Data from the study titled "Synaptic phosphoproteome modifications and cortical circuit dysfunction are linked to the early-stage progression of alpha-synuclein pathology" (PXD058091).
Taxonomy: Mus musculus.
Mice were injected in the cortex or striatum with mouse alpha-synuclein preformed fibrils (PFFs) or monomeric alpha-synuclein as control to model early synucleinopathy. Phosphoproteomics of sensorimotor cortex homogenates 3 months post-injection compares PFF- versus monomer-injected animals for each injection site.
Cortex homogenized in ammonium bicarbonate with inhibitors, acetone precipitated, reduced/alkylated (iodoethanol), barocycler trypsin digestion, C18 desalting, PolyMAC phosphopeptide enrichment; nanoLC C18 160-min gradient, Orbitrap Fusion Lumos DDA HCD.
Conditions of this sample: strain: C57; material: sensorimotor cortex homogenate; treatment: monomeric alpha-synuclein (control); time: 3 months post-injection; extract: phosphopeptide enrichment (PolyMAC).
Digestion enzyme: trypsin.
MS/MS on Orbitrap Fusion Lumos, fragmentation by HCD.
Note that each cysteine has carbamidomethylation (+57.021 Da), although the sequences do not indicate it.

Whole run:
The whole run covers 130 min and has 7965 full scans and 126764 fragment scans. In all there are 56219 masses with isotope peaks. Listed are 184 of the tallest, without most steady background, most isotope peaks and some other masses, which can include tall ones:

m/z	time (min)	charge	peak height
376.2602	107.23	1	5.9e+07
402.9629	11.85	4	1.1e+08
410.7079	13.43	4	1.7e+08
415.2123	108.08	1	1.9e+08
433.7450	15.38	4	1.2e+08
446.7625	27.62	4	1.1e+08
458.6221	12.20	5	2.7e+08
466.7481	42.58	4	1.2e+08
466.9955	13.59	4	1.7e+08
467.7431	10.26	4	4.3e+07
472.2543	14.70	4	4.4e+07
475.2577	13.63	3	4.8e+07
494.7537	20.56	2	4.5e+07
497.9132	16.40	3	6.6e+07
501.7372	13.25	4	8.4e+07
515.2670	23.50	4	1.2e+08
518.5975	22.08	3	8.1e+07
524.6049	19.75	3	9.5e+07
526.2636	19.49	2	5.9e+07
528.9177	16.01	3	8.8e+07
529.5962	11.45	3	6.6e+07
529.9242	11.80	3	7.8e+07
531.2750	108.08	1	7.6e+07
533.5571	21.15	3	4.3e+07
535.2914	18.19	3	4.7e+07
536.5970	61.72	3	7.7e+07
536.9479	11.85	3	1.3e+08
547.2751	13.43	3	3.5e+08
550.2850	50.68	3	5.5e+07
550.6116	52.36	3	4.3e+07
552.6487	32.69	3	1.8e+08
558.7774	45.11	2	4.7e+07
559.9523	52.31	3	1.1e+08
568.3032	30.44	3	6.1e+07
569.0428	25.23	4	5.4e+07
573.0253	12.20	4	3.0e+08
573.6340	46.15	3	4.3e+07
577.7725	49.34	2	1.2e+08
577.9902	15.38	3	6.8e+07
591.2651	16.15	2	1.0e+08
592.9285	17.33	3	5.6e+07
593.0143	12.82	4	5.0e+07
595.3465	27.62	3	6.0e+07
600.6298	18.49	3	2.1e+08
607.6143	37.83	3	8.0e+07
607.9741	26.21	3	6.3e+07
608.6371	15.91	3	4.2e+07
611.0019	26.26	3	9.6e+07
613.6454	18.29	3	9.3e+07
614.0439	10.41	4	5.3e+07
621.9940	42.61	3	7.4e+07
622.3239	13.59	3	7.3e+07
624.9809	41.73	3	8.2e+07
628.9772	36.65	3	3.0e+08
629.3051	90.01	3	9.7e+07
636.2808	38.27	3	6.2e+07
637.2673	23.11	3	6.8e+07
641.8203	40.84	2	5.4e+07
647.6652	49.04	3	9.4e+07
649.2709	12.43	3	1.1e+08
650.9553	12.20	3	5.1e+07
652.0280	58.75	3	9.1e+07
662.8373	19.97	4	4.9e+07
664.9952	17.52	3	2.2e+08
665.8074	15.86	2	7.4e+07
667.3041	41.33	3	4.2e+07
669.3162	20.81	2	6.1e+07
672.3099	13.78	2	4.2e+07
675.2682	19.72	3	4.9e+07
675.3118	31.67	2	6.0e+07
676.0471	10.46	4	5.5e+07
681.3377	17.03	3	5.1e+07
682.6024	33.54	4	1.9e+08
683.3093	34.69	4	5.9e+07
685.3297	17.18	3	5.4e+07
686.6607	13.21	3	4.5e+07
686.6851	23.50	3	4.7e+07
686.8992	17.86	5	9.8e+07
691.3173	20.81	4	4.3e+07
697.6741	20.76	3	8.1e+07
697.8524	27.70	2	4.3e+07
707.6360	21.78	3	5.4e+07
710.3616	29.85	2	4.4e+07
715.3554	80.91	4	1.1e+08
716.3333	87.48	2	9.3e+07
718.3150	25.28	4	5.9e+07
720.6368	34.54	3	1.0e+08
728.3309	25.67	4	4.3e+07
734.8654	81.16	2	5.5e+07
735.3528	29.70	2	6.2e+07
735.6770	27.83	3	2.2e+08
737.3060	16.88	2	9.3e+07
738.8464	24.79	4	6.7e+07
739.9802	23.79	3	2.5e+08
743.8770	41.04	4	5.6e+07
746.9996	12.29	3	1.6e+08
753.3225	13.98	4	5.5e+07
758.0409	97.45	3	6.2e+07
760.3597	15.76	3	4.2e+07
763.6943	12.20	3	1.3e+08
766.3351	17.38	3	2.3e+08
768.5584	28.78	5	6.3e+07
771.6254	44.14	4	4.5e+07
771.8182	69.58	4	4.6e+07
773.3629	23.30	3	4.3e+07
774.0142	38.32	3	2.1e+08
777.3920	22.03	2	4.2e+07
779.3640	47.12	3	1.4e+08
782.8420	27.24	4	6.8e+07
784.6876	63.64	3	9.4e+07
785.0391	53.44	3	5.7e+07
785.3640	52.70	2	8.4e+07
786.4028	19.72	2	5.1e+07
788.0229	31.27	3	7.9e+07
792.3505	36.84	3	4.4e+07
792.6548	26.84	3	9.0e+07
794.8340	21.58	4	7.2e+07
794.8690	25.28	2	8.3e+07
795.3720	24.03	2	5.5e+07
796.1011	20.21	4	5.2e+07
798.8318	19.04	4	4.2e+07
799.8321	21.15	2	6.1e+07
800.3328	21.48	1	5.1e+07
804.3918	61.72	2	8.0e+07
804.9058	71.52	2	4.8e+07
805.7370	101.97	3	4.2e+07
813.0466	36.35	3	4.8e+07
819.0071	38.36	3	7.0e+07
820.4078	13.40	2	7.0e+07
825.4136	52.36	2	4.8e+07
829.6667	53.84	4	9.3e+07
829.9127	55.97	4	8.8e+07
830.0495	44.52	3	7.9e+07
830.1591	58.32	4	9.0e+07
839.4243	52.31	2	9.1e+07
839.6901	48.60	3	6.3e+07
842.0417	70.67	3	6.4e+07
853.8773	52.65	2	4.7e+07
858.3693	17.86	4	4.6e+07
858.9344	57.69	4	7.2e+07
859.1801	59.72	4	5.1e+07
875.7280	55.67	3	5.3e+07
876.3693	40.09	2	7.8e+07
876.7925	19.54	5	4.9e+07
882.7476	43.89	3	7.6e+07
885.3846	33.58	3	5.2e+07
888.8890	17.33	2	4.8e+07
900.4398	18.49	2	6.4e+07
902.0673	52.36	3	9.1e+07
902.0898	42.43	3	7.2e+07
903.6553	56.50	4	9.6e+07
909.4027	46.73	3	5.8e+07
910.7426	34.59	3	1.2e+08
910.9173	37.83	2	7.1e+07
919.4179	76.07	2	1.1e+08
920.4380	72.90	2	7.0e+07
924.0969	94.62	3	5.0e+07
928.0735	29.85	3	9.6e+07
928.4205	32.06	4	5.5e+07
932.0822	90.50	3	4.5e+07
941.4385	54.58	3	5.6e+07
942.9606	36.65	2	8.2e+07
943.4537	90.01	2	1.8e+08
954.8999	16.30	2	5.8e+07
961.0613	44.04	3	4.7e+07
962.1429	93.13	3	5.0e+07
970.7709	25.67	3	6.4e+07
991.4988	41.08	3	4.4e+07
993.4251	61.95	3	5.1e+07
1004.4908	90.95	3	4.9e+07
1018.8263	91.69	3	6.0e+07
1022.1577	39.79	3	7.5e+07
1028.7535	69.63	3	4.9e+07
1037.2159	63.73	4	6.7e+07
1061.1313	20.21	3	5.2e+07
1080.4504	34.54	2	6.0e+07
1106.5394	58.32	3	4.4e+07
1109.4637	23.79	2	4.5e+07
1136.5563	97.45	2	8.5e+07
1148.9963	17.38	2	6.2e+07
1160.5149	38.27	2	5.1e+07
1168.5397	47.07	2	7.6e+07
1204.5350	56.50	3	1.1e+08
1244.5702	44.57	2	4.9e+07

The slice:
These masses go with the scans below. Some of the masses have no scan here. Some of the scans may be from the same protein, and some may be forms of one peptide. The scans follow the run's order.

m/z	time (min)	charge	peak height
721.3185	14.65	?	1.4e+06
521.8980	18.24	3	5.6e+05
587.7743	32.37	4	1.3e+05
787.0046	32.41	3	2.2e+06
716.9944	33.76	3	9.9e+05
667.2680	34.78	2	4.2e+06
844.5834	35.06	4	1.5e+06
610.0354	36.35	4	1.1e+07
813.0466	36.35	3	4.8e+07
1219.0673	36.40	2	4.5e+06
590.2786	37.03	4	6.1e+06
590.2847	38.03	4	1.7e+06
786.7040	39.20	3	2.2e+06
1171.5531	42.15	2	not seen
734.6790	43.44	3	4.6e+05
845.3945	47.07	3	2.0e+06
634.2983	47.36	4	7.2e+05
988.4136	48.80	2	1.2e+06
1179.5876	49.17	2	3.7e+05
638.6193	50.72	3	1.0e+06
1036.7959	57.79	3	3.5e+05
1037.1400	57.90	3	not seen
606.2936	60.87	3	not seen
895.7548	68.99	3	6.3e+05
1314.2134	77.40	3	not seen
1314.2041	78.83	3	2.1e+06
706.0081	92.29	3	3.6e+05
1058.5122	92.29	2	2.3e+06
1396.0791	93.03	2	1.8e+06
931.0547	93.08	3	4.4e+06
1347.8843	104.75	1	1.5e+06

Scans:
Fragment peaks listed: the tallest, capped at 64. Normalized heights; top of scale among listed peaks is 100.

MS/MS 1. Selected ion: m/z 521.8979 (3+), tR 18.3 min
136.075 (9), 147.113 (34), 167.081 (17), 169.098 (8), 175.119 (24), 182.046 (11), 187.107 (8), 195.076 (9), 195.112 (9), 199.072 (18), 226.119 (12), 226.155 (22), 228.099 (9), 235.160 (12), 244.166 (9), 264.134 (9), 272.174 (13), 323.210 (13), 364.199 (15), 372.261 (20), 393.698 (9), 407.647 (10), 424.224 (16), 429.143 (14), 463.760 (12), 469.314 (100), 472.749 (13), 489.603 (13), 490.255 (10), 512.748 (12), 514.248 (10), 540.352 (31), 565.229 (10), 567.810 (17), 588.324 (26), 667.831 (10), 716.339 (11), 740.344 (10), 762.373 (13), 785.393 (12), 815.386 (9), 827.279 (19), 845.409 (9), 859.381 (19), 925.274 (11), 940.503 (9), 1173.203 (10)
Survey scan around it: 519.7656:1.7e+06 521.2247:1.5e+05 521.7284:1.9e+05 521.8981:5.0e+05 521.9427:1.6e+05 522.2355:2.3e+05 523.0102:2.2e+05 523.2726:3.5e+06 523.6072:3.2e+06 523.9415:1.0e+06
Annotation: {"y1": 147.11, "y3": 372.26, "y4": 469.31, "y4^2": 235.16, "y5": 540.35, "y9": 940.50, "y11^2": 567.81, "b8": 925.27, "b2-CH4SO": 199.07, "b4-H3PO4": 429.14, "b8-H3PO4": 827.28, "int PPK": 323.21}
Candidates, best first:
* DM(+15.99)S(+79.97)PPEGDVAPPKK, 0.98

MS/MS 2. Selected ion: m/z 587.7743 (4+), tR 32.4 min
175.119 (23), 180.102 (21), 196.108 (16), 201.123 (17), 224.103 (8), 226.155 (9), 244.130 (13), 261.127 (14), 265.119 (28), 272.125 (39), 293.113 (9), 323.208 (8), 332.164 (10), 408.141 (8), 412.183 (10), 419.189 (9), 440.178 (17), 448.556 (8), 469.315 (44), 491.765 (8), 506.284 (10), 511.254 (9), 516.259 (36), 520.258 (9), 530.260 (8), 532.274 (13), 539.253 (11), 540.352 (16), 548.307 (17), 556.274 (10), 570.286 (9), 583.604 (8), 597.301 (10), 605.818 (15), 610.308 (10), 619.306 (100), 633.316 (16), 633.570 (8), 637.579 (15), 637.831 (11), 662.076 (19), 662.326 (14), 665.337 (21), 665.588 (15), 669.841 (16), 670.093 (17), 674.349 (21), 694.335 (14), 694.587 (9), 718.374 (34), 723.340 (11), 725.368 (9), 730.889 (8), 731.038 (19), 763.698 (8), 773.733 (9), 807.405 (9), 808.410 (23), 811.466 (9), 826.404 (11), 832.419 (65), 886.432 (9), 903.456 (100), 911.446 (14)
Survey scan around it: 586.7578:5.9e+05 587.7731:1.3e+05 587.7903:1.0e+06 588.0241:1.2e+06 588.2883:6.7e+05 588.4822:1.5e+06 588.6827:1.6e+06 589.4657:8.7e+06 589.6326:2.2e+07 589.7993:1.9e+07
Annotation: {"y4": 469.32, "y5": 540.35, "y8": 811.47, "b2": 261.13, "b3": 332.16, "y17-H3PO4^2": 911.45}
Candidates, best first:
* IM(+15.99)APPERDMS(+79.97)PSEGDVAPPKK, 0.70
* IM(+15.99)APPERDMSPS(+79.97)EGDVAPPKK, 0.20
These differ only in where the modification sits.
Probably mixed in: DGVANVSIEDR/2 at m/z 587.79, with y1 175.12, b3 272.13, y3 419.19, y4 532.27, b6 556.27, y5 619.31, y6 718.37, y7 832.42, y8 903.46

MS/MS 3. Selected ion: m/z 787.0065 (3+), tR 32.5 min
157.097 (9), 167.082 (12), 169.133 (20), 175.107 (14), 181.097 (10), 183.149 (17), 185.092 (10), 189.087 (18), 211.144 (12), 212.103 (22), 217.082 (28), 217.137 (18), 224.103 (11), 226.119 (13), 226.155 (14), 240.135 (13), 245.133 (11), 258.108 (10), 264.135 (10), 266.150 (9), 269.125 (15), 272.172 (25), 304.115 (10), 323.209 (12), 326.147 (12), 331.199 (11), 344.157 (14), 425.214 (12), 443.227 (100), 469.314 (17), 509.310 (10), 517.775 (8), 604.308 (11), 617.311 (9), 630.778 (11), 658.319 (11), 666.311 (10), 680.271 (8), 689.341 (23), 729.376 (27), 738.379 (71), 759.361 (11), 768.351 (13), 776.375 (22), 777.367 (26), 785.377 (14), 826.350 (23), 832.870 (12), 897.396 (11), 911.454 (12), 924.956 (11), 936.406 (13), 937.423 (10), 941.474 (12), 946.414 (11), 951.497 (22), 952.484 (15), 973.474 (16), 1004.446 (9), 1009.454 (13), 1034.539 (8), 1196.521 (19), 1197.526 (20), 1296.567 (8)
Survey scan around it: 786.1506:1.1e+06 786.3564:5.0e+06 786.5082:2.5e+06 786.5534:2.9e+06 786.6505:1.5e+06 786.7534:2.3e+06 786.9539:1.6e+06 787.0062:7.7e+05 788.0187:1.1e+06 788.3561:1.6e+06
Annotation: {"y2": 175.11, "y6": 443.23, "y10": 785.38, "b2": 217.08, "b3": 304.12, "y2-H2O": 157.10, "a2": 189.09}
Candidates, best first:
* SESPTCKSCKS(+79.97)ELPSSAPGGGGV, 0.25
* SESPTCKS(+79.97)CKSELPSSAPGGGGV, 0.15
* SESPT(+79.97)CKSCKSELPSSAPGGGGV, 0.10
* SES(+79.97)PTCKSCKSELPSSAPGGGGV, 0.05
These differ only in where the modification sits.

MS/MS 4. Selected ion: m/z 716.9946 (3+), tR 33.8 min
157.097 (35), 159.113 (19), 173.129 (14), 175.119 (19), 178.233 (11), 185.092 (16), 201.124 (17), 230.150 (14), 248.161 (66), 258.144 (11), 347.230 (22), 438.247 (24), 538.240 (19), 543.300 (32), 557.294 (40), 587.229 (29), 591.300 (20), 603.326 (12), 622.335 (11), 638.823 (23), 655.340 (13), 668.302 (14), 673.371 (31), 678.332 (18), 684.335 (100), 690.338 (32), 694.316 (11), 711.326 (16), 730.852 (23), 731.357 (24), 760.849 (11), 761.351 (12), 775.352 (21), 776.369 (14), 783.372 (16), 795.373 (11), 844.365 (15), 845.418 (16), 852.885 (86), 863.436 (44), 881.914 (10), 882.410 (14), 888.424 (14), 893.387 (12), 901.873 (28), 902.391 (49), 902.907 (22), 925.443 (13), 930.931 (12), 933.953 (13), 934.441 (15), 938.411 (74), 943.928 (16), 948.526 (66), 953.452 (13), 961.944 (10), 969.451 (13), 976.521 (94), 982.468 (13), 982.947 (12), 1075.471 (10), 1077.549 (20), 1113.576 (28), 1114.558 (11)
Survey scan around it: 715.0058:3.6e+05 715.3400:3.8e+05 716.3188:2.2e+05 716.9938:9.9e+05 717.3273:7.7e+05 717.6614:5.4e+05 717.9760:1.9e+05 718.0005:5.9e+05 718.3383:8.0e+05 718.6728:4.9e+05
Annotation: {"y2": 248.16, "y3": 347.23, "y5": 591.30, "y9^2": 587.23, "y17^2": 982.95, "b2": 185.09, "b4": 438.25, "b6": 622.34, "b9": 863.44, "b10": 976.52, "b11": 1113.58, "b11^2": 557.29, "b12^2": 638.82, "b15^2": 844.37, "b16^2": 901.87, "y2-H2O": 230.15, "y7-H3PO4": 775.35, "y8-H3PO4": 938.41, "y9-H3PO4": 1075.47, "y9-H3PO4^2": 538.24, "y17-H3PO4^2": 933.95, "y18-H3PO4^2": 982.47, "b9-H2O": 845.42, "b14-H3PO4^2": 730.85, "b15-H3PO4^2": 795.37, "b16-H3PO4^2": 852.89, "a2": 157.10, "a10": 948.53, "p-H3PO4^3": 684.34, "p-NH3^3": 711.33, "int SL-CO": 173.13, "int SL": 201.12, "int GSL": 258.14, "b14-H3PO4^2+i": 731.36}
Candidates, best first:
* SPPRPSPGSLHYS(+79.97)DEDVTK, 0.99

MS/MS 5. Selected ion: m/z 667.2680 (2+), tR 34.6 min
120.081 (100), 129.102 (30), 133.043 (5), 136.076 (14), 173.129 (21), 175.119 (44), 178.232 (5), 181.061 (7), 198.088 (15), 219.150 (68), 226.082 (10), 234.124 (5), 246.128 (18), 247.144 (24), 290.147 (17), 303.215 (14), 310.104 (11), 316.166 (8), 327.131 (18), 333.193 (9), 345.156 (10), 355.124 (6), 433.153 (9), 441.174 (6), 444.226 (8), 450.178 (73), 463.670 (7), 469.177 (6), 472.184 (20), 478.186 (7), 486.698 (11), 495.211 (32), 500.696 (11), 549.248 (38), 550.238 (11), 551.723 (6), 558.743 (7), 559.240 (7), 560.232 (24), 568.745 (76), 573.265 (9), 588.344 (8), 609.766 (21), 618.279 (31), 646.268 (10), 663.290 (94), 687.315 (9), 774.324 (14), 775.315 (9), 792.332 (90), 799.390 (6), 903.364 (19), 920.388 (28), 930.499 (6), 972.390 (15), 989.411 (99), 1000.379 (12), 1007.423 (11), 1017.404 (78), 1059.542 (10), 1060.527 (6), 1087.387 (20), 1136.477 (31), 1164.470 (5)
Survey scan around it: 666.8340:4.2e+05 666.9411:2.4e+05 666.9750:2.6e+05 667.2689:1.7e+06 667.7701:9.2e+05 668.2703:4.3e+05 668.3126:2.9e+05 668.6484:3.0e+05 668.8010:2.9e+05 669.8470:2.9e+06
Annotation: {"y1": 175.12, "y2": 290.15, "y3": 450.18, "y4": 549.25, "y5": 663.29, "y6": 792.33, "y7": 920.39, "y8": 1087.39, "b2": 247.14, "y3-NH3": 433.15, "y5-NH3": 646.27, "y6-H2O": 774.32, "y7-NH3": 903.36, "y8-H3PO4": 989.41, "y8-H3PO4^2": 495.21, "y9-H3PO4": 1136.48, "y9-H3PO4^2": 568.75, "b3-H3PO4": 316.17, "b4-H3PO4": 444.23, "b5-H3PO4": 573.27, "b6-H3PO4": 687.32, "a2": 219.15, "p-H3PO4^2": 618.28, "imm(F)": 120.08, "imm(C(cam))": 133.04}
Candidates, best first:
* VFS(+79.97)QENVCDR, 0.99

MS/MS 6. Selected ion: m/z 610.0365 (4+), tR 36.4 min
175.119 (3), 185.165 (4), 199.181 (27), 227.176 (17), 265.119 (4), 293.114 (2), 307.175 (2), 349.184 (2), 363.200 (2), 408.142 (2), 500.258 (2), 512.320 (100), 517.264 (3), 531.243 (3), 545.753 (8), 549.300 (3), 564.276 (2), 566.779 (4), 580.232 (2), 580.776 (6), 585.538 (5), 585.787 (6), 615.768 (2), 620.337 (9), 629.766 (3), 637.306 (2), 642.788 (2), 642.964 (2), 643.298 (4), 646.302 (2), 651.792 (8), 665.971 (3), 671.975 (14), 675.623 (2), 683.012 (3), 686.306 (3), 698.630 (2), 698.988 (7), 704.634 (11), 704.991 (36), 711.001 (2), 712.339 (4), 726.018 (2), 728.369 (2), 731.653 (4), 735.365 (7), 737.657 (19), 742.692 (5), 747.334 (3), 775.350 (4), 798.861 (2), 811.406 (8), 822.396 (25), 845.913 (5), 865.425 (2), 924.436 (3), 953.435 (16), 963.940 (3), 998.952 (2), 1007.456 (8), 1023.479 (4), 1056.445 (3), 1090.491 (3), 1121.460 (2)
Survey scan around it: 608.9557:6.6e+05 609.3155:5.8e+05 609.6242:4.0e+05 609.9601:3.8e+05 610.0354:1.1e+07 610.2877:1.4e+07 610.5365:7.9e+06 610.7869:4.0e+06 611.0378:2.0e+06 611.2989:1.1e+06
Annotation: {"y1": 175.12, "y3": 349.18, "y5": 549.30, "y6": 620.34, "y7": 735.37, "y8": 822.40, "y9": 953.44, "y10": 1090.49, "y10^2": 545.75, "y12^2": 651.79, "y18^3": 675.62, "y19^2": 1056.45, "y19^3": 704.63, "y20^3": 737.66, "y21^3": 775.35, "b2": 227.18, "y12-H2O^2": 642.79, "y13-H3PO4^2": 686.31, "y15-H3PO4^2": 798.86, "y18-H3PO4^2": 963.94, "y19-H3PO4^2": 1007.46, "a2": 199.18, "p-H3PO4^4": 585.54, "p-H3PO4^4+i": 585.79}
Candidates, best first:
* ILVSSSRPQS(+79.97)PDHMSDASISSR, 0.95

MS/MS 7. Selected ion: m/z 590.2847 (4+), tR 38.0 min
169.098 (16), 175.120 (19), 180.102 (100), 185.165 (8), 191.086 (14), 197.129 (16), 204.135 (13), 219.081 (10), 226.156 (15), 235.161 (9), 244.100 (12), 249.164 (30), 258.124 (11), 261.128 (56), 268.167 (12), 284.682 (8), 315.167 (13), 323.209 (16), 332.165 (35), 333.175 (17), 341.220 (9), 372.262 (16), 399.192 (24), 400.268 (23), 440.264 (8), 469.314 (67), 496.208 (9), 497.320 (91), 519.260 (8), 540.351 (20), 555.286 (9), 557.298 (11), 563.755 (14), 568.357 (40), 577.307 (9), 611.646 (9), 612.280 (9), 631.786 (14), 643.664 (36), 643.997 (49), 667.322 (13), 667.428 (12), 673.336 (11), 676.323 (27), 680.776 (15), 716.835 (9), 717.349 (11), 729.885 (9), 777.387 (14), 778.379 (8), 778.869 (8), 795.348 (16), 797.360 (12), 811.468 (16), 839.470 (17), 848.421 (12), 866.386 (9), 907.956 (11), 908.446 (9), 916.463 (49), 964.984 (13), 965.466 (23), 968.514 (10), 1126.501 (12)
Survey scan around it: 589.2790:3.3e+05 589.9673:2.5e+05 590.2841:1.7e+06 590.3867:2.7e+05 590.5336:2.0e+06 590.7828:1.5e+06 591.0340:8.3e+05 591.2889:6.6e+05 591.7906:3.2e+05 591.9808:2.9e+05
Annotation: {"y1": 175.12, "y3": 400.27, "y4": 497.32, "y4^2": 249.16, "y5": 568.36, "y5^2": 284.68, "y6": 667.43, "y8": 839.47, "y9": 968.51, "y17^2": 965.47, "y18^3": 676.32, "b2": 261.13, "b3": 332.17, "y17-H3PO4^2": 916.46, "y18-H3PO4^2": 964.98, "b2-CH4SO": 197.13, "b3-CH4SO": 268.17, "b15-H3PO4^2": 797.36, "int PPK": 323.21}
Candidates, best first:
* IM(+15.99)APPERDLS(+79.97)PSEGDVAPPKR, 0.80
* IM(+15.99)APPERDLSPS(+79.97)EGDVAPPKR, 0.15
These differ only in where the modification sits.

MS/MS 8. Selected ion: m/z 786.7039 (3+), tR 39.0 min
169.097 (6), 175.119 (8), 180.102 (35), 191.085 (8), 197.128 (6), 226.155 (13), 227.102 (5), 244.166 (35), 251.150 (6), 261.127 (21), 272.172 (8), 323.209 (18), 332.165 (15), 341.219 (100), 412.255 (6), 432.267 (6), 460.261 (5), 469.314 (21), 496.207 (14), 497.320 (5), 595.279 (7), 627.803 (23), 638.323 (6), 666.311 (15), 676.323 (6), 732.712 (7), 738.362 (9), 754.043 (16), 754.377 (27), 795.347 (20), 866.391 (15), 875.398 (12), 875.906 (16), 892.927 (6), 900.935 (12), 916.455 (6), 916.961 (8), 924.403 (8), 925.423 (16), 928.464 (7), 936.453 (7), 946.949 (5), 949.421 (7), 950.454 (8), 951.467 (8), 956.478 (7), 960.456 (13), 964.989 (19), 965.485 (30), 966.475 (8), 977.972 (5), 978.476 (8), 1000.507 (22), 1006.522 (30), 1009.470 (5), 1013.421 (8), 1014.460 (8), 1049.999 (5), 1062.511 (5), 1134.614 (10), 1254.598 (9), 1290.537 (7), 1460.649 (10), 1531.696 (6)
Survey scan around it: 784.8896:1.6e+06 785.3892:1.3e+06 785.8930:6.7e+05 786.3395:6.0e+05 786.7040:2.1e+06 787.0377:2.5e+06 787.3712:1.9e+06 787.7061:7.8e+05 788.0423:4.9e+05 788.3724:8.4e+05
Annotation: {"y2": 244.17, "y3": 341.22, "y4": 412.26, "y10": 1006.52, "b4": 460.26, "y2-H2O": 226.16, "y3-H2O": 323.21, "y17-H3PO4^2": 900.94, "y18-H3PO4^2": 936.45, "b11-H3PO4": 1254.60, "b11-H3PO4^2": 627.80, "b12-H3PO4^2": 676.32, "b16-H3PO4^2": 875.40, "b18-H3PO4^2": 960.46, "a4": 432.27, "p-H3PO4^3": 754.04, "int IM(+15.99)A": 332.17, "int PPEGD": 496.21, "p-H3PO4^3+i": 754.38, "b16-H3PO4^2+i": 875.91}
Candidates, best first:
* KIM(+15.99)APPERDMS(+79.97)PPEGDVAPPK, 0.90

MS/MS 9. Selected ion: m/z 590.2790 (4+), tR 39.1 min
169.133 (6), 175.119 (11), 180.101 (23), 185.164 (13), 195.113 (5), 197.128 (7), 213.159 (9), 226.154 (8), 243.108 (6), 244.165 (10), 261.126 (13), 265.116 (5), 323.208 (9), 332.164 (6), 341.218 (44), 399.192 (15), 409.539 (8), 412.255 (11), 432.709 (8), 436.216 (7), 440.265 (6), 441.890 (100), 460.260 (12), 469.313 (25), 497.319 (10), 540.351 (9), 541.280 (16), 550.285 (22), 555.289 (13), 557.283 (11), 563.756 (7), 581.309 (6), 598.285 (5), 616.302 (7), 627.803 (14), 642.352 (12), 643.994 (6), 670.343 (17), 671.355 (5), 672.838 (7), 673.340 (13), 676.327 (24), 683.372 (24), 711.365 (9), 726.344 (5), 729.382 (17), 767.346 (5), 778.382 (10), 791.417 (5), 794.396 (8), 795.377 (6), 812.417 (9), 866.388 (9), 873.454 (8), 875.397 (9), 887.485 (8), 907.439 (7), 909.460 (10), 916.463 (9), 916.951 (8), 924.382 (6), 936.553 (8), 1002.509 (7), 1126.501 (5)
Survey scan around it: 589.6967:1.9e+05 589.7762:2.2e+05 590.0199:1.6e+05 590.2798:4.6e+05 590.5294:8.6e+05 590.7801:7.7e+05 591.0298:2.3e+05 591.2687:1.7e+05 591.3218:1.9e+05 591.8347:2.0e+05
Same neutral mass as scan 8, in a different charge state and at about the same time. Recurring here: that scan's b4, y2, y3 and y4.
Annotation: {"y2": 244.17, "y3": 341.22, "y4": 412.26, "y7": 683.37, "y8": 812.42, "y9": 909.46, "b3^2": 195.11, "b4": 460.26, "b16^2": 924.38, "y2-H2O": 226.15, "y3-H2O": 323.21, "y8-H2O": 794.40, "y8-NH3": 795.38, "b11-H3PO4^2": 627.80, "b12-H3PO4^2": 676.33, "b16-H3PO4^2": 875.40, "int IM(+15.99)A": 332.16}
Candidates, best first:
* KIM(+15.99)APPERDMS(+79.97)PPEGDVAPPK, 0.95

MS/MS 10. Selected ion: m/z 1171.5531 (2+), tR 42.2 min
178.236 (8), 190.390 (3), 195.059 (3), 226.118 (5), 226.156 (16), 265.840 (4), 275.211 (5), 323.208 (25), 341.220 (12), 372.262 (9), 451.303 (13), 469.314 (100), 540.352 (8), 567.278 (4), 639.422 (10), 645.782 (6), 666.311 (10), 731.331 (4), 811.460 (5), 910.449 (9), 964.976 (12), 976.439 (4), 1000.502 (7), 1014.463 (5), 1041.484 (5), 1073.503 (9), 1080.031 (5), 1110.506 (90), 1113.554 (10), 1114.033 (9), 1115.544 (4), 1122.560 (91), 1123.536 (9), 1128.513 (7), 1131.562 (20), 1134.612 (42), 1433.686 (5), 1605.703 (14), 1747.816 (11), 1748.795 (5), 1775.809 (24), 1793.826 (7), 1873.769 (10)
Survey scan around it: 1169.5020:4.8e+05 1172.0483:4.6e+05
Against scan 1, the neutral mass is about 778.42 Da heavier. Recurring here: that scan's y3, y4 and y5.
Annotation: {"y2": 275.21, "y3": 372.26, "y4": 469.31, "y5": 540.35, "y6": 639.42, "y8": 811.46, "y11": 1134.61, "b8": 910.45, "b9": 1041.48, "b17": 1873.77, "y4-H2O": 451.30, "y18-H3PO4^2": 964.98, "y19-H3PO4^2": 1000.50, "b10-H3PO4": 1110.51, "b15-H3PO4": 1605.70, "b17-H3PO4": 1775.81, "p-H3PO4^2": 1122.56, "int PK": 226.16, "int PPK": 323.21}
Candidates, best first:
* IMAPPERDMS(+79.97)PPEGDVAPPKK, 0.99

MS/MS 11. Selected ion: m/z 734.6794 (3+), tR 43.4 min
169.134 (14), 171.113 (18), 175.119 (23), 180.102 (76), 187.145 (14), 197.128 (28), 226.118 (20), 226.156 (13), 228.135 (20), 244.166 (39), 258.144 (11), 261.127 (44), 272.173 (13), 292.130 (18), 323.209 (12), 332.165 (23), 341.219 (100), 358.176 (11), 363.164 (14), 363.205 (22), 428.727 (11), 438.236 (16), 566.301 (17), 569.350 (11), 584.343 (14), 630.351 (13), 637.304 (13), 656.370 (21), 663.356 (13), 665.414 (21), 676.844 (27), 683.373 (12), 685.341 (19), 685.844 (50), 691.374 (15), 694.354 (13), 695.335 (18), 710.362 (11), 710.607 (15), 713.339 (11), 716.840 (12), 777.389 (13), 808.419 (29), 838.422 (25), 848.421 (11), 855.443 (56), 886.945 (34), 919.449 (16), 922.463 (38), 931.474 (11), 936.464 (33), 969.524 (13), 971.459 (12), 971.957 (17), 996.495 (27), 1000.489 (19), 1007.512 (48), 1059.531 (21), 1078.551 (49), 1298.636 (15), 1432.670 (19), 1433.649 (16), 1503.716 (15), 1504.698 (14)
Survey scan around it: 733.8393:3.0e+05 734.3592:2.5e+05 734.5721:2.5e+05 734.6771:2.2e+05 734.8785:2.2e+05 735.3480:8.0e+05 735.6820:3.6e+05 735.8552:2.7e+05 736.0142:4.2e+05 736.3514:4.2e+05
Annotation: {"y2": 244.17, "y3": 341.22, "y3^2": 171.11, "y7": 683.37, "y10": 996.50, "y18^2": 971.46, "b2": 261.13, "b3": 332.17, "y2-H2O": 226.16, "y3-H2O": 323.21, "y16-H3PO4^2": 838.42, "y17-H3PO4^2": 886.95, "y18-H3PO4^2": 922.46, "b2-CH4SO": 197.13, "b6-H2O": 637.30, "y18^2+i": 971.96}
Candidates, best first:
* IM(+15.99)APPERDLS(+79.97)PSEGDVAPPK, 0.90

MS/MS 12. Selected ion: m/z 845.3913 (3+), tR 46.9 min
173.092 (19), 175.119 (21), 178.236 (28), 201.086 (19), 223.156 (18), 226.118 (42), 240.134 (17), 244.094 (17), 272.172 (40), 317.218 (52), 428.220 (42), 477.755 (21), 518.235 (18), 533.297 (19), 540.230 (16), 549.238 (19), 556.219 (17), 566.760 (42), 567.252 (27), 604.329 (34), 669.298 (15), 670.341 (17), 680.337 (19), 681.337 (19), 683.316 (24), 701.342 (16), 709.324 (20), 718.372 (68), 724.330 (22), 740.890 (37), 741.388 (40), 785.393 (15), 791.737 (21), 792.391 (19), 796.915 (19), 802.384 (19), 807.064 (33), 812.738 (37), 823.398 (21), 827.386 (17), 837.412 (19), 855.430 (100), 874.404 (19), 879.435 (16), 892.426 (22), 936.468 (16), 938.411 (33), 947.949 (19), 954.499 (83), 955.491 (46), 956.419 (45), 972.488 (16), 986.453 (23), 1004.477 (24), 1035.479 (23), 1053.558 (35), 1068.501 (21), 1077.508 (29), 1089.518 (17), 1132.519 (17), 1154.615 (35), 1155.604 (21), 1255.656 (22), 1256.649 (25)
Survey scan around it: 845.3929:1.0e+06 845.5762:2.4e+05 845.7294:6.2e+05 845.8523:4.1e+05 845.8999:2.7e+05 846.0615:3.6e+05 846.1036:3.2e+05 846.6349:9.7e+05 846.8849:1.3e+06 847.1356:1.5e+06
Annotation: {"y3": 317.22, "y5": 533.30, "y6": 604.33, "y7": 718.37, "y8": 855.43, "y8^2": 428.22, "y9": 954.50, "y9^2": 477.76, "y10": 1053.56, "y11": 1154.62, "y12": 1255.66, "y14^2": 740.89, "y7-NH3": 701.34, "b3-H3PO4": 244.09, "b6-H3PO4": 567.25, "b7-H3PO4": 680.34, "b9-H3PO4": 956.42, "p-H3PO4^3": 812.74, "int AT": 173.09, "int PQ": 226.12, "y14^2+i": 741.39, "y12+i": 1256.65}
Candidates, best first:
* S(+79.97)SSSVHLM(+15.99)EPQTTVVHNATDGIK, 0.45
* SS(+79.97)SSVHLM(+15.99)EPQTTVVHNATDGIK, 0.25
* SSS(+79.97)SVHLM(+15.99)EPQTTVVHNATDGIK, 0.15
* SSSS(+79.97)VHLM(+15.99)EPQTTVVHNATDGIK, 0.15
These differ only in where the modification sits.

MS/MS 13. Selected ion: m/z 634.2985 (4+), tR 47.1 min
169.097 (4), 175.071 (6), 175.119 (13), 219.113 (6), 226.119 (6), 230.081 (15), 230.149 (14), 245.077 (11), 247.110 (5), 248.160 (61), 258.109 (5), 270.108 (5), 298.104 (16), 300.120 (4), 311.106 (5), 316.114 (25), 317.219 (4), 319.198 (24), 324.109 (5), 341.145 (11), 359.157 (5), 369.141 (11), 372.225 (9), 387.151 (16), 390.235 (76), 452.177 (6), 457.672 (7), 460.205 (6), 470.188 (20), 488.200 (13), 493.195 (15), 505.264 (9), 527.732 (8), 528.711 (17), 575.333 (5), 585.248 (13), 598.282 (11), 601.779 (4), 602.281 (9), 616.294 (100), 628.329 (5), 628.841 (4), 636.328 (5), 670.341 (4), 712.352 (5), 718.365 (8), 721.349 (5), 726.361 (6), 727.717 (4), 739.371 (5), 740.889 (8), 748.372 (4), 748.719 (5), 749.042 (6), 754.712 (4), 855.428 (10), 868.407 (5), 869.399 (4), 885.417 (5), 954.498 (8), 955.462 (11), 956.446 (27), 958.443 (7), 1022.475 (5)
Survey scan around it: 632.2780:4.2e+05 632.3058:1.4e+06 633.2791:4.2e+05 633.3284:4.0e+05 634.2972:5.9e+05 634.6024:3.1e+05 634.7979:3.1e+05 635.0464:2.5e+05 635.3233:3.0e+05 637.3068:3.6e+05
Annotation: {"y3": 317.22, "y7": 718.37, "y8": 855.43, "y9": 954.50, "y12^2": 628.33, "y14^2": 740.89, "b2": 175.07, "b6-H2O^2": 324.11}
Candidates, best first:
* SSSS(+79.97)VHLM(+15.99)EPQTTVVHNATDGIK, 0.40
* SSS(+79.97)SVHLM(+15.99)EPQTTVVHNATDGIK, 0.30
* S(+79.97)SSSVHLM(+15.99)EPQTTVVHNATDGIK, 0.10
These differ only in where the modification sits.

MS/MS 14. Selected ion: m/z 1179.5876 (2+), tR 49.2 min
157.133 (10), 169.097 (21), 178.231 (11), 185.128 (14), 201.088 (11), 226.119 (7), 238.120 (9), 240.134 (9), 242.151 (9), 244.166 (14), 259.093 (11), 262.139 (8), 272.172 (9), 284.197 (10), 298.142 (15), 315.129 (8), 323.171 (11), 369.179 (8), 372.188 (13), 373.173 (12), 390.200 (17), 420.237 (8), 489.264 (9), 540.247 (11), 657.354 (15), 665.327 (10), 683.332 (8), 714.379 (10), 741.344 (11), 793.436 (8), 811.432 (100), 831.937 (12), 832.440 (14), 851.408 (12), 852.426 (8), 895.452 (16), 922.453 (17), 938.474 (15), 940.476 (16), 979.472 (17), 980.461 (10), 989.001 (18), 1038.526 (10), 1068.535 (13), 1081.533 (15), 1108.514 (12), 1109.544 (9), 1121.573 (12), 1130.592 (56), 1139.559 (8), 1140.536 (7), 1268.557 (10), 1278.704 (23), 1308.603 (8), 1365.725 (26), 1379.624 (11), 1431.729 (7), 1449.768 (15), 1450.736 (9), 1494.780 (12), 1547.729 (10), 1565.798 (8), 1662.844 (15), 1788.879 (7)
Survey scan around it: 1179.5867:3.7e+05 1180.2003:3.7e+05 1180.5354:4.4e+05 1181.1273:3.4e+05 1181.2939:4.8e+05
Annotation: {"y2": 262.14, "y3": 390.20, "y4": 489.26, "y6": 657.35, "y7": 714.38, "y8": 811.43, "y9": 940.48, "y12": 1278.70, "y13": 1365.73, "y14": 1494.78, "y15": 1565.80, "y16": 1662.84, "y16^2": 831.94, "b2": 185.13, "b3": 284.20, "b15": 1547.73, "b17^2": 851.41, "y3-H2O": 372.19, "y3-NH3": 373.17, "y9-H2O": 922.45, "y19-H3PO4^2": 938.47, "y20-H3PO4^2": 989.00, "y21-H3PO4^2": 1038.53, "b10-H3PO4": 895.45, "b15-H3PO4": 1449.77, "a2": 157.13, "p-H3PO4^2": 1130.59, "int PA": 169.10, "int AE": 201.09, "int GPA": 226.12, "int PAE": 298.14, "int PGPA": 323.17, "y16^2+i": 832.44}
Candidates, best first:
* ALVTSGS(+79.97)PAESPLKEPGPAVQDK, 0.65
* ALVTS(+79.97)GSPAESPLKEPGPAVQDK, 0.30
These differ only in where the modification sits.

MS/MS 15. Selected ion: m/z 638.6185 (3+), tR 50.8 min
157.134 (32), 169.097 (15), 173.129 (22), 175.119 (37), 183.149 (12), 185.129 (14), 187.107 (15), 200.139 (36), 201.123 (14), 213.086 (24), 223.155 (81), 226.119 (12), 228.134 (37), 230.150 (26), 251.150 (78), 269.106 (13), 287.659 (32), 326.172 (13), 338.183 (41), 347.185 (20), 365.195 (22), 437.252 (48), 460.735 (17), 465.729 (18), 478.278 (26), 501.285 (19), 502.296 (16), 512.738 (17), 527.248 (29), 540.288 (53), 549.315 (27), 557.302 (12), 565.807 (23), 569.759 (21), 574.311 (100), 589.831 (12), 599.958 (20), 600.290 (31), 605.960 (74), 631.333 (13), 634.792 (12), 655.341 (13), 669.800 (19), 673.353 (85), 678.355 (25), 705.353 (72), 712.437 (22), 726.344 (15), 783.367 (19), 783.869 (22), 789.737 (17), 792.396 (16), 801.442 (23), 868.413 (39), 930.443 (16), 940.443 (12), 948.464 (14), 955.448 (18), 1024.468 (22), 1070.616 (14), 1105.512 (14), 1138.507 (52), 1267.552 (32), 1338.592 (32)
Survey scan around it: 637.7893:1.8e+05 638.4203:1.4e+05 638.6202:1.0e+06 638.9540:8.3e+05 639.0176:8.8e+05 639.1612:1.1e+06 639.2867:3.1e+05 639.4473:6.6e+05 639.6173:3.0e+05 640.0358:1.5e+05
Annotation: {"y1": 175.12, "y2": 338.18, "y3": 437.25, "y4": 574.31, "y4^2": 287.66, "y5": 705.35, "y6": 868.41, "y7": 955.45, "b2": 251.15, "b3": 365.20, "b4": 478.28, "b5": 549.32, "b6": 678.36, "b7": 792.40, "y8-H3PO4": 1024.47, "y8-H3PO4^2": 512.74, "y9-H3PO4": 1138.51, "y9-H3PO4^2": 569.76, "y10-H3PO4": 1267.55, "y11-H3PO4": 1338.59, "y11-H3PO4^2": 669.80, "y12-H3PO4^2": 726.34, "y13-H3PO4^2": 783.37, "b3-H2O": 347.19, "b9-H3PO4": 948.46, "a2": 223.16, "p-H3PO4^3": 605.96, "int LA-CO": 157.13, "int LA": 185.13, "int LN-CO": 200.14, "int LN": 228.13, "int MH": 269.11, "y13-H3PO4^2+i": 783.87}
Candidates, best first:
* HLNLAENS(+79.97)SYMHVYR, 0.95

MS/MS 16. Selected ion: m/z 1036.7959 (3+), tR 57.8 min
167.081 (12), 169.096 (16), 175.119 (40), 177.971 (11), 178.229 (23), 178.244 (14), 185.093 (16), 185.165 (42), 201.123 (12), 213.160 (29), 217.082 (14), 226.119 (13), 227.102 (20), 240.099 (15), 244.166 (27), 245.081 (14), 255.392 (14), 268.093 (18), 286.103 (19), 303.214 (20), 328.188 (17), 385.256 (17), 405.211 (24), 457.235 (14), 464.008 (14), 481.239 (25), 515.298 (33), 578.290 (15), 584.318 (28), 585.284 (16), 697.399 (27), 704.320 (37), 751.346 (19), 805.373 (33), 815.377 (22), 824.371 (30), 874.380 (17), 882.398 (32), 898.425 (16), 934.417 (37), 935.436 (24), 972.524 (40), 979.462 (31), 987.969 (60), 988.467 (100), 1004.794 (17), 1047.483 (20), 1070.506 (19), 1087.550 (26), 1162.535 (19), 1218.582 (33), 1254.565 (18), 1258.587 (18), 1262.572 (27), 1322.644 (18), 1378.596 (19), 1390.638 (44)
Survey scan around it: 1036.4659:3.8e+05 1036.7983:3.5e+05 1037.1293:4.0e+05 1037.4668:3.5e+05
Annotation: {"y1": 175.12, "y3": 405.21, "y6": 704.32, "y7": 805.37, "y8": 934.42, "y9": 1047.48, "y10": 1162.54, "y12": 1378.60, "b2": 217.08, "b15^2": 815.38, "b3-H3PO4": 286.10}
Candidates, best first:
* DTS(+79.97)LPKGDTPPPETITDTN(+0.98)LETPSDTER, 0.85

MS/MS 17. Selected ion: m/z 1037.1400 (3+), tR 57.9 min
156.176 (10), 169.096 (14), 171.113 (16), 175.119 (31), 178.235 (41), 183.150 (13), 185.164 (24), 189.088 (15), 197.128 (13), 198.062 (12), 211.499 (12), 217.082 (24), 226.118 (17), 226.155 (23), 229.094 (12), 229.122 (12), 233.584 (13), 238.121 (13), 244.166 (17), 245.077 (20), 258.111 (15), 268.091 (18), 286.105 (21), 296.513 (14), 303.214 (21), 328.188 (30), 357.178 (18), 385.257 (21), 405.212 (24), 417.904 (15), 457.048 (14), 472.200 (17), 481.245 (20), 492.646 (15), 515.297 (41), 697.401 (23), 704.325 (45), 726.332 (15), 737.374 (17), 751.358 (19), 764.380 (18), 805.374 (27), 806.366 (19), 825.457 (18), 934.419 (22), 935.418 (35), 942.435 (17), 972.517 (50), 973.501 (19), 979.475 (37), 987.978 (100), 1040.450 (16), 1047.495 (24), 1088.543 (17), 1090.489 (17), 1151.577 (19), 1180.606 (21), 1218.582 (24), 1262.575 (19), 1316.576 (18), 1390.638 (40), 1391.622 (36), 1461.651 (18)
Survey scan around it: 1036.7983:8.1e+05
Annotation: {"y1": 175.12, "y3": 405.21, "y6": 704.33, "y7": 805.37, "y8": 934.42, "y9": 1047.50, "y11": 1262.58, "b2": 217.08, "y13-NH3": 1461.65, "b3-H2O": 286.11, "b15-H2O^2": 806.37, "a2": 189.09, "int NLE": 357.18, "y8+i": 935.42}
Candidates, best first:
* DTSLPKGDT(+79.97)PPPETITDTNLETPSDTER selected as M+2, 0.55
* DTS(+79.97)LPKGDTPPPETITDTNLETPSDTER selected as M+2, 0.30
These differ only in where the modification sits.

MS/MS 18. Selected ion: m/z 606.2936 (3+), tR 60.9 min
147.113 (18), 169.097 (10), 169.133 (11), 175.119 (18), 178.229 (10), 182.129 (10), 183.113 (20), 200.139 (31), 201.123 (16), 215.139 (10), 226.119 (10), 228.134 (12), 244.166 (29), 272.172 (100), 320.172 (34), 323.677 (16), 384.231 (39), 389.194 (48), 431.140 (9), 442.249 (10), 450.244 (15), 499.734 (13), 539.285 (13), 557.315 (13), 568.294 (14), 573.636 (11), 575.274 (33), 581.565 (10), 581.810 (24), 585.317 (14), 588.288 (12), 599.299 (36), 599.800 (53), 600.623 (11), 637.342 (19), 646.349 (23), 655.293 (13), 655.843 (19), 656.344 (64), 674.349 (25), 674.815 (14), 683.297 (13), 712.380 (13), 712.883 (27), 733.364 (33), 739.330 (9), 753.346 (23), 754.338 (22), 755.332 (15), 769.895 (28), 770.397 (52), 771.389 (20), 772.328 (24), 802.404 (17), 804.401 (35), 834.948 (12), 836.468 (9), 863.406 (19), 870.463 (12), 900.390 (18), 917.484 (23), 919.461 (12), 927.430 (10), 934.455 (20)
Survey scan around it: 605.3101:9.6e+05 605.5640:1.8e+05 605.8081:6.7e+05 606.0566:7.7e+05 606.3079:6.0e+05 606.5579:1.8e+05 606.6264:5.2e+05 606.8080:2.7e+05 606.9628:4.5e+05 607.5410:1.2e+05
Annotation: {"y1": 147.11, "y5": 539.29, "y7": 733.36, "y8": 804.40, "y9": 917.48, "b2": 320.17, "b5": 772.33, "b6": 900.39, "y9-H2O^2": 450.24, "b3-H3PO4": 389.19, "b4-H3PO4": 575.27, "b5-H3PO4": 674.35, "b6-H3PO4": 802.40, "b13-H2O^2": 753.35, "p-H3PO4^3": 573.64, "p-NH3^3": 600.62}
Candidates, best first:
* RYS(+79.97)WVQLAGHTGSFK, 0.99

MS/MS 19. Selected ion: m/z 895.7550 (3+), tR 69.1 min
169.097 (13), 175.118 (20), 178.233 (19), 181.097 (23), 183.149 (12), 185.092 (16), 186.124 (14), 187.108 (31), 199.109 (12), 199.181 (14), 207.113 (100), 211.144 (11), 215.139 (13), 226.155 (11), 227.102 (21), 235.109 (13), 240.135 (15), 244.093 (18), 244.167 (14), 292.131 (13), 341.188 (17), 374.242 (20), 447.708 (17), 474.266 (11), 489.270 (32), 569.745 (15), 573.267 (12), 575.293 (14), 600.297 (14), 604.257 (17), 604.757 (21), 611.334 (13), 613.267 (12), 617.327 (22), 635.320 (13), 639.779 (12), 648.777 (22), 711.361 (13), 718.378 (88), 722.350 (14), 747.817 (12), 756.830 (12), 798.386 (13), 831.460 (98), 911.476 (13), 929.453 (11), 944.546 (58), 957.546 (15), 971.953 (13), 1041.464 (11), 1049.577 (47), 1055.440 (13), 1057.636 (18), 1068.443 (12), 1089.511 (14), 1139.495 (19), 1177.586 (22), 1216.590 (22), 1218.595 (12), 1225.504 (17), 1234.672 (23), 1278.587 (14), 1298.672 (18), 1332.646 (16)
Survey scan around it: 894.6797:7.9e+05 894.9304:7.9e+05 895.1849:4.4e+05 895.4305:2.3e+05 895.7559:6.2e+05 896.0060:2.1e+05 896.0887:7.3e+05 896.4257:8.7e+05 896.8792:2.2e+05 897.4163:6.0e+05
Annotation: {"y3": 374.24, "y4": 489.27, "y5": 617.33, "y6": 718.38, "y7": 831.46, "y8": 944.55, "y9": 1057.64, "b2": 235.11, "b5": 575.29, "y5-NH3": 600.30, "a2": 207.11}
Candidates, best first:
* SFPSRS(+79.97)PSQGDEDSALILTQDNLK, 0.60
* SFPSRSPS(+79.97)QGDEDSALILTQDNLK, 0.15
* SFPSRSPSQGDEDS(+79.97)ALILTQDNLK, 0.10
These differ only in where the modification sits.

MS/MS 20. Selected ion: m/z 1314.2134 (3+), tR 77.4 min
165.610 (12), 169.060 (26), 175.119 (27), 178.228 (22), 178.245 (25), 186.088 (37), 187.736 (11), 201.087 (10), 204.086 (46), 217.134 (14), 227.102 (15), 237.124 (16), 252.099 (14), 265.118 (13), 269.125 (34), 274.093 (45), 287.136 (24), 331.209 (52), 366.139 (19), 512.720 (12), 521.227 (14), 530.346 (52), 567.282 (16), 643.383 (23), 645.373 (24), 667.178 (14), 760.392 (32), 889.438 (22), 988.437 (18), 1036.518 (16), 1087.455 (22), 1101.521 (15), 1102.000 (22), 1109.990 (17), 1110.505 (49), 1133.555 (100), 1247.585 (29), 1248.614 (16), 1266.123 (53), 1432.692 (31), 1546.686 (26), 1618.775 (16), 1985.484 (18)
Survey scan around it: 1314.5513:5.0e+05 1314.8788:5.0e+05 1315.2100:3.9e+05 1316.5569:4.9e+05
Annotation: {"y1": 175.12, "y3": 331.21, "y5": 530.35, "y6": 645.37, "y7": 760.39, "y8": 889.44, "y9": 1036.52, "y10": 1133.56, "y10^2": 567.28, "y11": 1247.59, "y14": 1432.69, "y16": 1618.78, "y20^2": 988.44, "y22^2": 1110.51, "b2": 186.09, "b3": 287.14, "b5": 521.23, "y22-NH3^2": 1102.00, "b2-NH3": 169.06, "b3-H2O": 269.13, "int EA": 201.09, "int TY-CO": 237.12, "int TY": 265.12}
Candidates, best first:
* GQTYATEWSDDES(+79.97)GNPFGGNEAN(+0.98)GGANPFEDDAKGVR, 0.70
* GQTYATEWSDDES(+79.97)GNPFGGN(+0.98)EANGGANPFEDDAKGVR, 0.15

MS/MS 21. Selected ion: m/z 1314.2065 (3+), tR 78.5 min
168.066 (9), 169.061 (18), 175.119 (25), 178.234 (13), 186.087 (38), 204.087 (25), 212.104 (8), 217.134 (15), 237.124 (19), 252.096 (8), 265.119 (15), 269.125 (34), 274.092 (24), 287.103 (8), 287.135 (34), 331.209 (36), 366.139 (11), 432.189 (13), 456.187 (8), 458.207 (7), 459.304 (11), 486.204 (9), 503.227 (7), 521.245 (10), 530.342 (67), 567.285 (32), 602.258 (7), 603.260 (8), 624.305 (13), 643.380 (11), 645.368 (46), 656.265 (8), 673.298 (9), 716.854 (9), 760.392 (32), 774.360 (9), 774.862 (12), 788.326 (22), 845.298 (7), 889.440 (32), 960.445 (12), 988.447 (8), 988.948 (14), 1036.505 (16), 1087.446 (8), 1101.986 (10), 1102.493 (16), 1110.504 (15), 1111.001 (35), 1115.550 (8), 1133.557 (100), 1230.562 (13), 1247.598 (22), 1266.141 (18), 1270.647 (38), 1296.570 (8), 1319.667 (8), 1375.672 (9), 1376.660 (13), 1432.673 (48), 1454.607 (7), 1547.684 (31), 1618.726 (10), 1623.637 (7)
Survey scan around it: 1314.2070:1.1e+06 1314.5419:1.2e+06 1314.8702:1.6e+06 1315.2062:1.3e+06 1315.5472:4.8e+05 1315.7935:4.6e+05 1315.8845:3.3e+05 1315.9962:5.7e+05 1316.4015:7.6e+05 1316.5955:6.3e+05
Annotation: {"y1": 175.12, "y3": 331.21, "y4": 459.30, "y5": 530.34, "y6": 645.37, "y7": 760.39, "y8": 889.44, "y9": 1036.51, "y10": 1133.56, "y10^2": 567.29, "y11": 1247.60, "y11^2": 624.31, "y13": 1375.67, "y14": 1432.67, "y14^2": 716.85, "y15^2": 774.36, "y20^2": 988.45, "y22^2": 1110.50, "b2": 186.09, "b3": 287.14, "y10-H2O": 1115.55, "y11-NH3": 1230.56, "y22-NH3^2": 1101.99, "b2-NH3": 169.06, "b3-H2O": 269.13, "b4-H2O": 432.19, "b5-H2O": 503.23, "b15-H3PO4": 1623.64, "int NP": 212.10, "int TY-CO": 237.12, "int TY": 265.12, "int PFGGNE": 602.26, "y15^2+i": 774.86, "y20^2+i": 988.95, "y22-NH3^2+i": 1102.49, "y22^2+i": 1111.00}
Candidates, best first:
* GQTYAT(+79.97)EWSDDESGNPFGGNEAN(+0.98)GGANPFEDDAKGVR, 0.90

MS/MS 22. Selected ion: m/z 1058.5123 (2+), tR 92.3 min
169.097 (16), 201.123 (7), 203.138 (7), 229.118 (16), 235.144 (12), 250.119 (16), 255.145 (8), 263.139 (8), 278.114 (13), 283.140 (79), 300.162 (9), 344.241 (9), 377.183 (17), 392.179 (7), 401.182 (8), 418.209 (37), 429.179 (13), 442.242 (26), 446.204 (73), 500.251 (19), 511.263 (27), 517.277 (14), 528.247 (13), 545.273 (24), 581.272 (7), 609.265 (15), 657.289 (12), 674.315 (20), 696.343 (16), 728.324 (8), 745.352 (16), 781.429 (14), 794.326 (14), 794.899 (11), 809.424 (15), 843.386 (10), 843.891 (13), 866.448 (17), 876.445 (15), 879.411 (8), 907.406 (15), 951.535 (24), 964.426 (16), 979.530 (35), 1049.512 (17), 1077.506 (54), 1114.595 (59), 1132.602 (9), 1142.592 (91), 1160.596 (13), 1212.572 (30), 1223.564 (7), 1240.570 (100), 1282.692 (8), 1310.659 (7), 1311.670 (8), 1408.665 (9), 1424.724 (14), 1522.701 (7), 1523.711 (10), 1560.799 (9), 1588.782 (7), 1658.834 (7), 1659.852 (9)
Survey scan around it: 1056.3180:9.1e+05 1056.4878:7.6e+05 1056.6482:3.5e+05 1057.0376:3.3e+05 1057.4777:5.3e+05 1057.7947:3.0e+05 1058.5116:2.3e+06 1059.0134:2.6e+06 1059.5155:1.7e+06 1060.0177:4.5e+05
Annotation: {"y2": 203.14, "y8": 876.45, "b4": 442.24, "b7": 794.33, "b8": 907.41, "b9": 964.43, "b10": 1077.51, "b11": 1240.57, "b13": 1408.67, "b14": 1522.70, "b15^2": 843.39, "b5-H3PO4": 511.26, "b7-H3PO4": 696.34, "b8-H3PO4": 809.42, "b9-H3PO4": 866.45, "b10-H3PO4": 979.53, "b11-H3PO4": 1142.59, "b14-H3PO4": 1424.72, "a8": 879.41, "a11": 1212.57, "p-H2O^2": 1049.51, "int PA": 169.10, "int LD-CO": 201.12, "int LD": 229.12, "int YV-CO": 235.14, "int NY-CO": 250.12, "int YV": 263.14, "int NY": 278.11, "int PAN": 283.14, "int NYV": 377.18, "int YVE": 392.18, "int YPAN": 446.20, "int PANYV": 545.27, "int PANYVE": 674.32, "b15^2+i": 843.89, "b14+i": 1523.71}
Candidates, best first:
* GRLDS(+79.97)GQLGLYPANYVEAI, 0.99

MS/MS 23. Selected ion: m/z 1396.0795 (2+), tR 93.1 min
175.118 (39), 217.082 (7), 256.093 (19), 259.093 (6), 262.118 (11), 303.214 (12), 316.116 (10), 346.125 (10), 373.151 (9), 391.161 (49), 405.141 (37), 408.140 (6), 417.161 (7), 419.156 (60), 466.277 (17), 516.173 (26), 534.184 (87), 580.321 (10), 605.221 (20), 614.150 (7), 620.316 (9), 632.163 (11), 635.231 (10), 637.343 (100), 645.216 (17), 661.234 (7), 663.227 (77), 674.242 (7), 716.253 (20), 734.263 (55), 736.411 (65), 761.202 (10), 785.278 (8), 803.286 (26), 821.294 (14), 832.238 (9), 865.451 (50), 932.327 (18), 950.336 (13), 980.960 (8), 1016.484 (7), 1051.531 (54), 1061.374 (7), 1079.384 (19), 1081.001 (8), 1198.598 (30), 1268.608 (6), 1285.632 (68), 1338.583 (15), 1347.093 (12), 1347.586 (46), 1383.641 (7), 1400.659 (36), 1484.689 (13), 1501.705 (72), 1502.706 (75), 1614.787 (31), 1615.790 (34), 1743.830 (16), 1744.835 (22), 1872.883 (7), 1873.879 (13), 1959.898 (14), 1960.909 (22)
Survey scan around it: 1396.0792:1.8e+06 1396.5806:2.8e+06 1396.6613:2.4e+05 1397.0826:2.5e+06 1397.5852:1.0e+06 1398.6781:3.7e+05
Annotation: {"y1": 175.12, "y2": 303.21, "y3": 466.28, "y4": 580.32, "y5": 637.34, "y6": 736.41, "y7": 865.45, "y8": 1051.53, "y9": 1198.60, "y10": 1285.63, "y11": 1400.66, "y12": 1501.71, "y13": 1614.79, "y14": 1743.83, "y15": 1872.88, "y16": 1959.90, "b5": 632.16, "b6": 761.20, "b7": 832.24, "y5-NH3": 620.32, "y10-NH3": 1268.61, "y11-NH3": 1383.64, "y12-NH3": 1484.69, "b3-H3PO4": 256.09, "b4-H3PO4": 419.16, "b5-H3PO4": 534.18, "b5-H2O": 614.15, "b6-H3PO4": 663.23, "b7-H3PO4": 734.26, "b8-H3PO4": 821.29, "b9-H3PO4": 950.34, "b10-H3PO4": 1079.38, "p-H3PO4^2": 1347.09, "int SE": 217.08, "int EE": 259.09, "int DEA": 316.12, "int SEE": 346.13, "int YDE": 408.14, "int EASE": 417.16, "y12+i": 1502.71, "y13+i": 1615.79, "y14+i": 1744.84, "y15+i": 1873.88, "y16+i": 1960.91}
Candidates, best first:
* (+42.01)-SGS(+79.97)YDEASEEITDSFWEVGNYKR, 0.90
* (+42.01)-S(+79.97)GSYDEASEEITDSFWEVGNYKR, 0.05
These differ only in where the modification sits.

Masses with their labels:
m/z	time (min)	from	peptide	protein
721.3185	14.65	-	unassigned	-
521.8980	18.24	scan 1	DM(+15.99)S(+79.97)PPEGDVAPPKK	Cracdl
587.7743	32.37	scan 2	IM(+15.99)APPERDMS(+79.97)PSEGDVAPPKK (site uncertain)	Cracdl
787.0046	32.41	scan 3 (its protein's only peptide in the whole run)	SESPTCKSCKS(+79.97)ELPSSAPGGGGV (only a guess)	Fxyd7, if the peptide is right (rests on one peptide)
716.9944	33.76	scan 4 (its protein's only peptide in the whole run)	SPPRPSPGSLHYS(+79.97)DEDVTK	Sdk2 (rests on one peptide)
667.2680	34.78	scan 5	VFS(+79.97)QENVCDR	Cracdl
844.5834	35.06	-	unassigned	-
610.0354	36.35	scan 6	ILVSSSRPQS(+79.97)PDHMSDASISSR	Cracdl
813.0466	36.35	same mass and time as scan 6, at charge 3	ILVSSSRPQS(+79.97)PDHMSDASISSR	Cracdl
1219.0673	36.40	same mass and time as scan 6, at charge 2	ILVSSSRPQS(+79.97)PDHMSDASISSR	Cracdl
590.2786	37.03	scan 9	KIM(+15.99)APPERDMS(+79.97)PPEGDVAPPK	Cracdl
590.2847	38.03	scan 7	IM(+15.99)APPERDLS(+79.97)PSEGDVAPPKR (site uncertain)	Cracdl
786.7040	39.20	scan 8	KIM(+15.99)APPERDMS(+79.97)PPEGDVAPPK	Cracdl
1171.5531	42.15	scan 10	IMAPPERDMS(+79.97)PPEGDVAPPKK	Cracdl
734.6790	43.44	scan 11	IM(+15.99)APPERDLS(+79.97)PSEGDVAPPK	Cracdl
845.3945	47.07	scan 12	S(+79.97)SSSVHLM(+15.99)EPQTTVVHNATDGIK (site uncertain)	Camk2g
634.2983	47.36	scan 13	SSSS(+79.97)VHLM(+15.99)EPQTTVVHNATDGIK (site uncertain)	Camk2g
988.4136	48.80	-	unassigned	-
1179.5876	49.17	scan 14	ALVTSGS(+79.97)PAESPLKEPGPAVQDK (site uncertain)	Cracdl
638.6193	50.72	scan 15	HLNLAENS(+79.97)SYMHVYR	Pacsin1
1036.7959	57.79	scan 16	DTS(+79.97)LPKGDTPPPETITDTN(+0.98)LETPSDTER	Cracdl
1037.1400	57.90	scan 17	DTSLPKGDT(+79.97)PPPETITDTNLETPSDTER selected as M+2 (site uncertain)	Cracdl
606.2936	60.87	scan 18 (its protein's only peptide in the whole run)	RYS(+79.97)WVQLAGHTGSFK	Itpka (rests on one peptide)
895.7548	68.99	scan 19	SFPSRS(+79.97)PSQGDEDSALILTQDNLK (site uncertain)	Mtmr7
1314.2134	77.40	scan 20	GQTYATEWSDDES(+79.97)GNPFGGNEAN(+0.98)GGANPFEDDAKGVR (uncertain)	Pacsin1
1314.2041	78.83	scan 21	GQTYAT(+79.97)EWSDDESGNPFGGNEAN(+0.98)GGANPFEDDAKGVR	Pacsin1
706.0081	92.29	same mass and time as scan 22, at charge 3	GRLDS(+79.97)GQLGLYPANYVEAI	Pacsin1
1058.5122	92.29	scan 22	GRLDS(+79.97)GQLGLYPANYVEAI	Pacsin1
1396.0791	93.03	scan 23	(+42.01)-SGS(+79.97)YDEASEEITDSFWEVGNYKR (site uncertain)	Pacsin1
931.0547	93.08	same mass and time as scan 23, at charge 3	(+42.01)-SGS(+79.97)YDEASEEITDSFWEVGNYKR (site uncertain)	Pacsin1
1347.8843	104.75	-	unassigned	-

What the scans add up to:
- Scans 1, 2, 5, 6, 7, 8, 9, 10, 11, 14, 16 and 17: 10 peptides of Capping protein inhibiting regulator of actin like (Cracdl, E9Q3M9). These scans cover residues 111-120, 180-201, 498-538, 561-581, 603-623, 652-679 and 724-746 of its 1175 residues.
- Scans 15, 20, 21, 22 and 23: 4 peptides of Protein kinase C and casein kinase substrate in neurons protein 1 (Pacsin1, Q61644). These scans cover residues 2-24, 252-266, 350-386 and 423-441 of its 441 residues.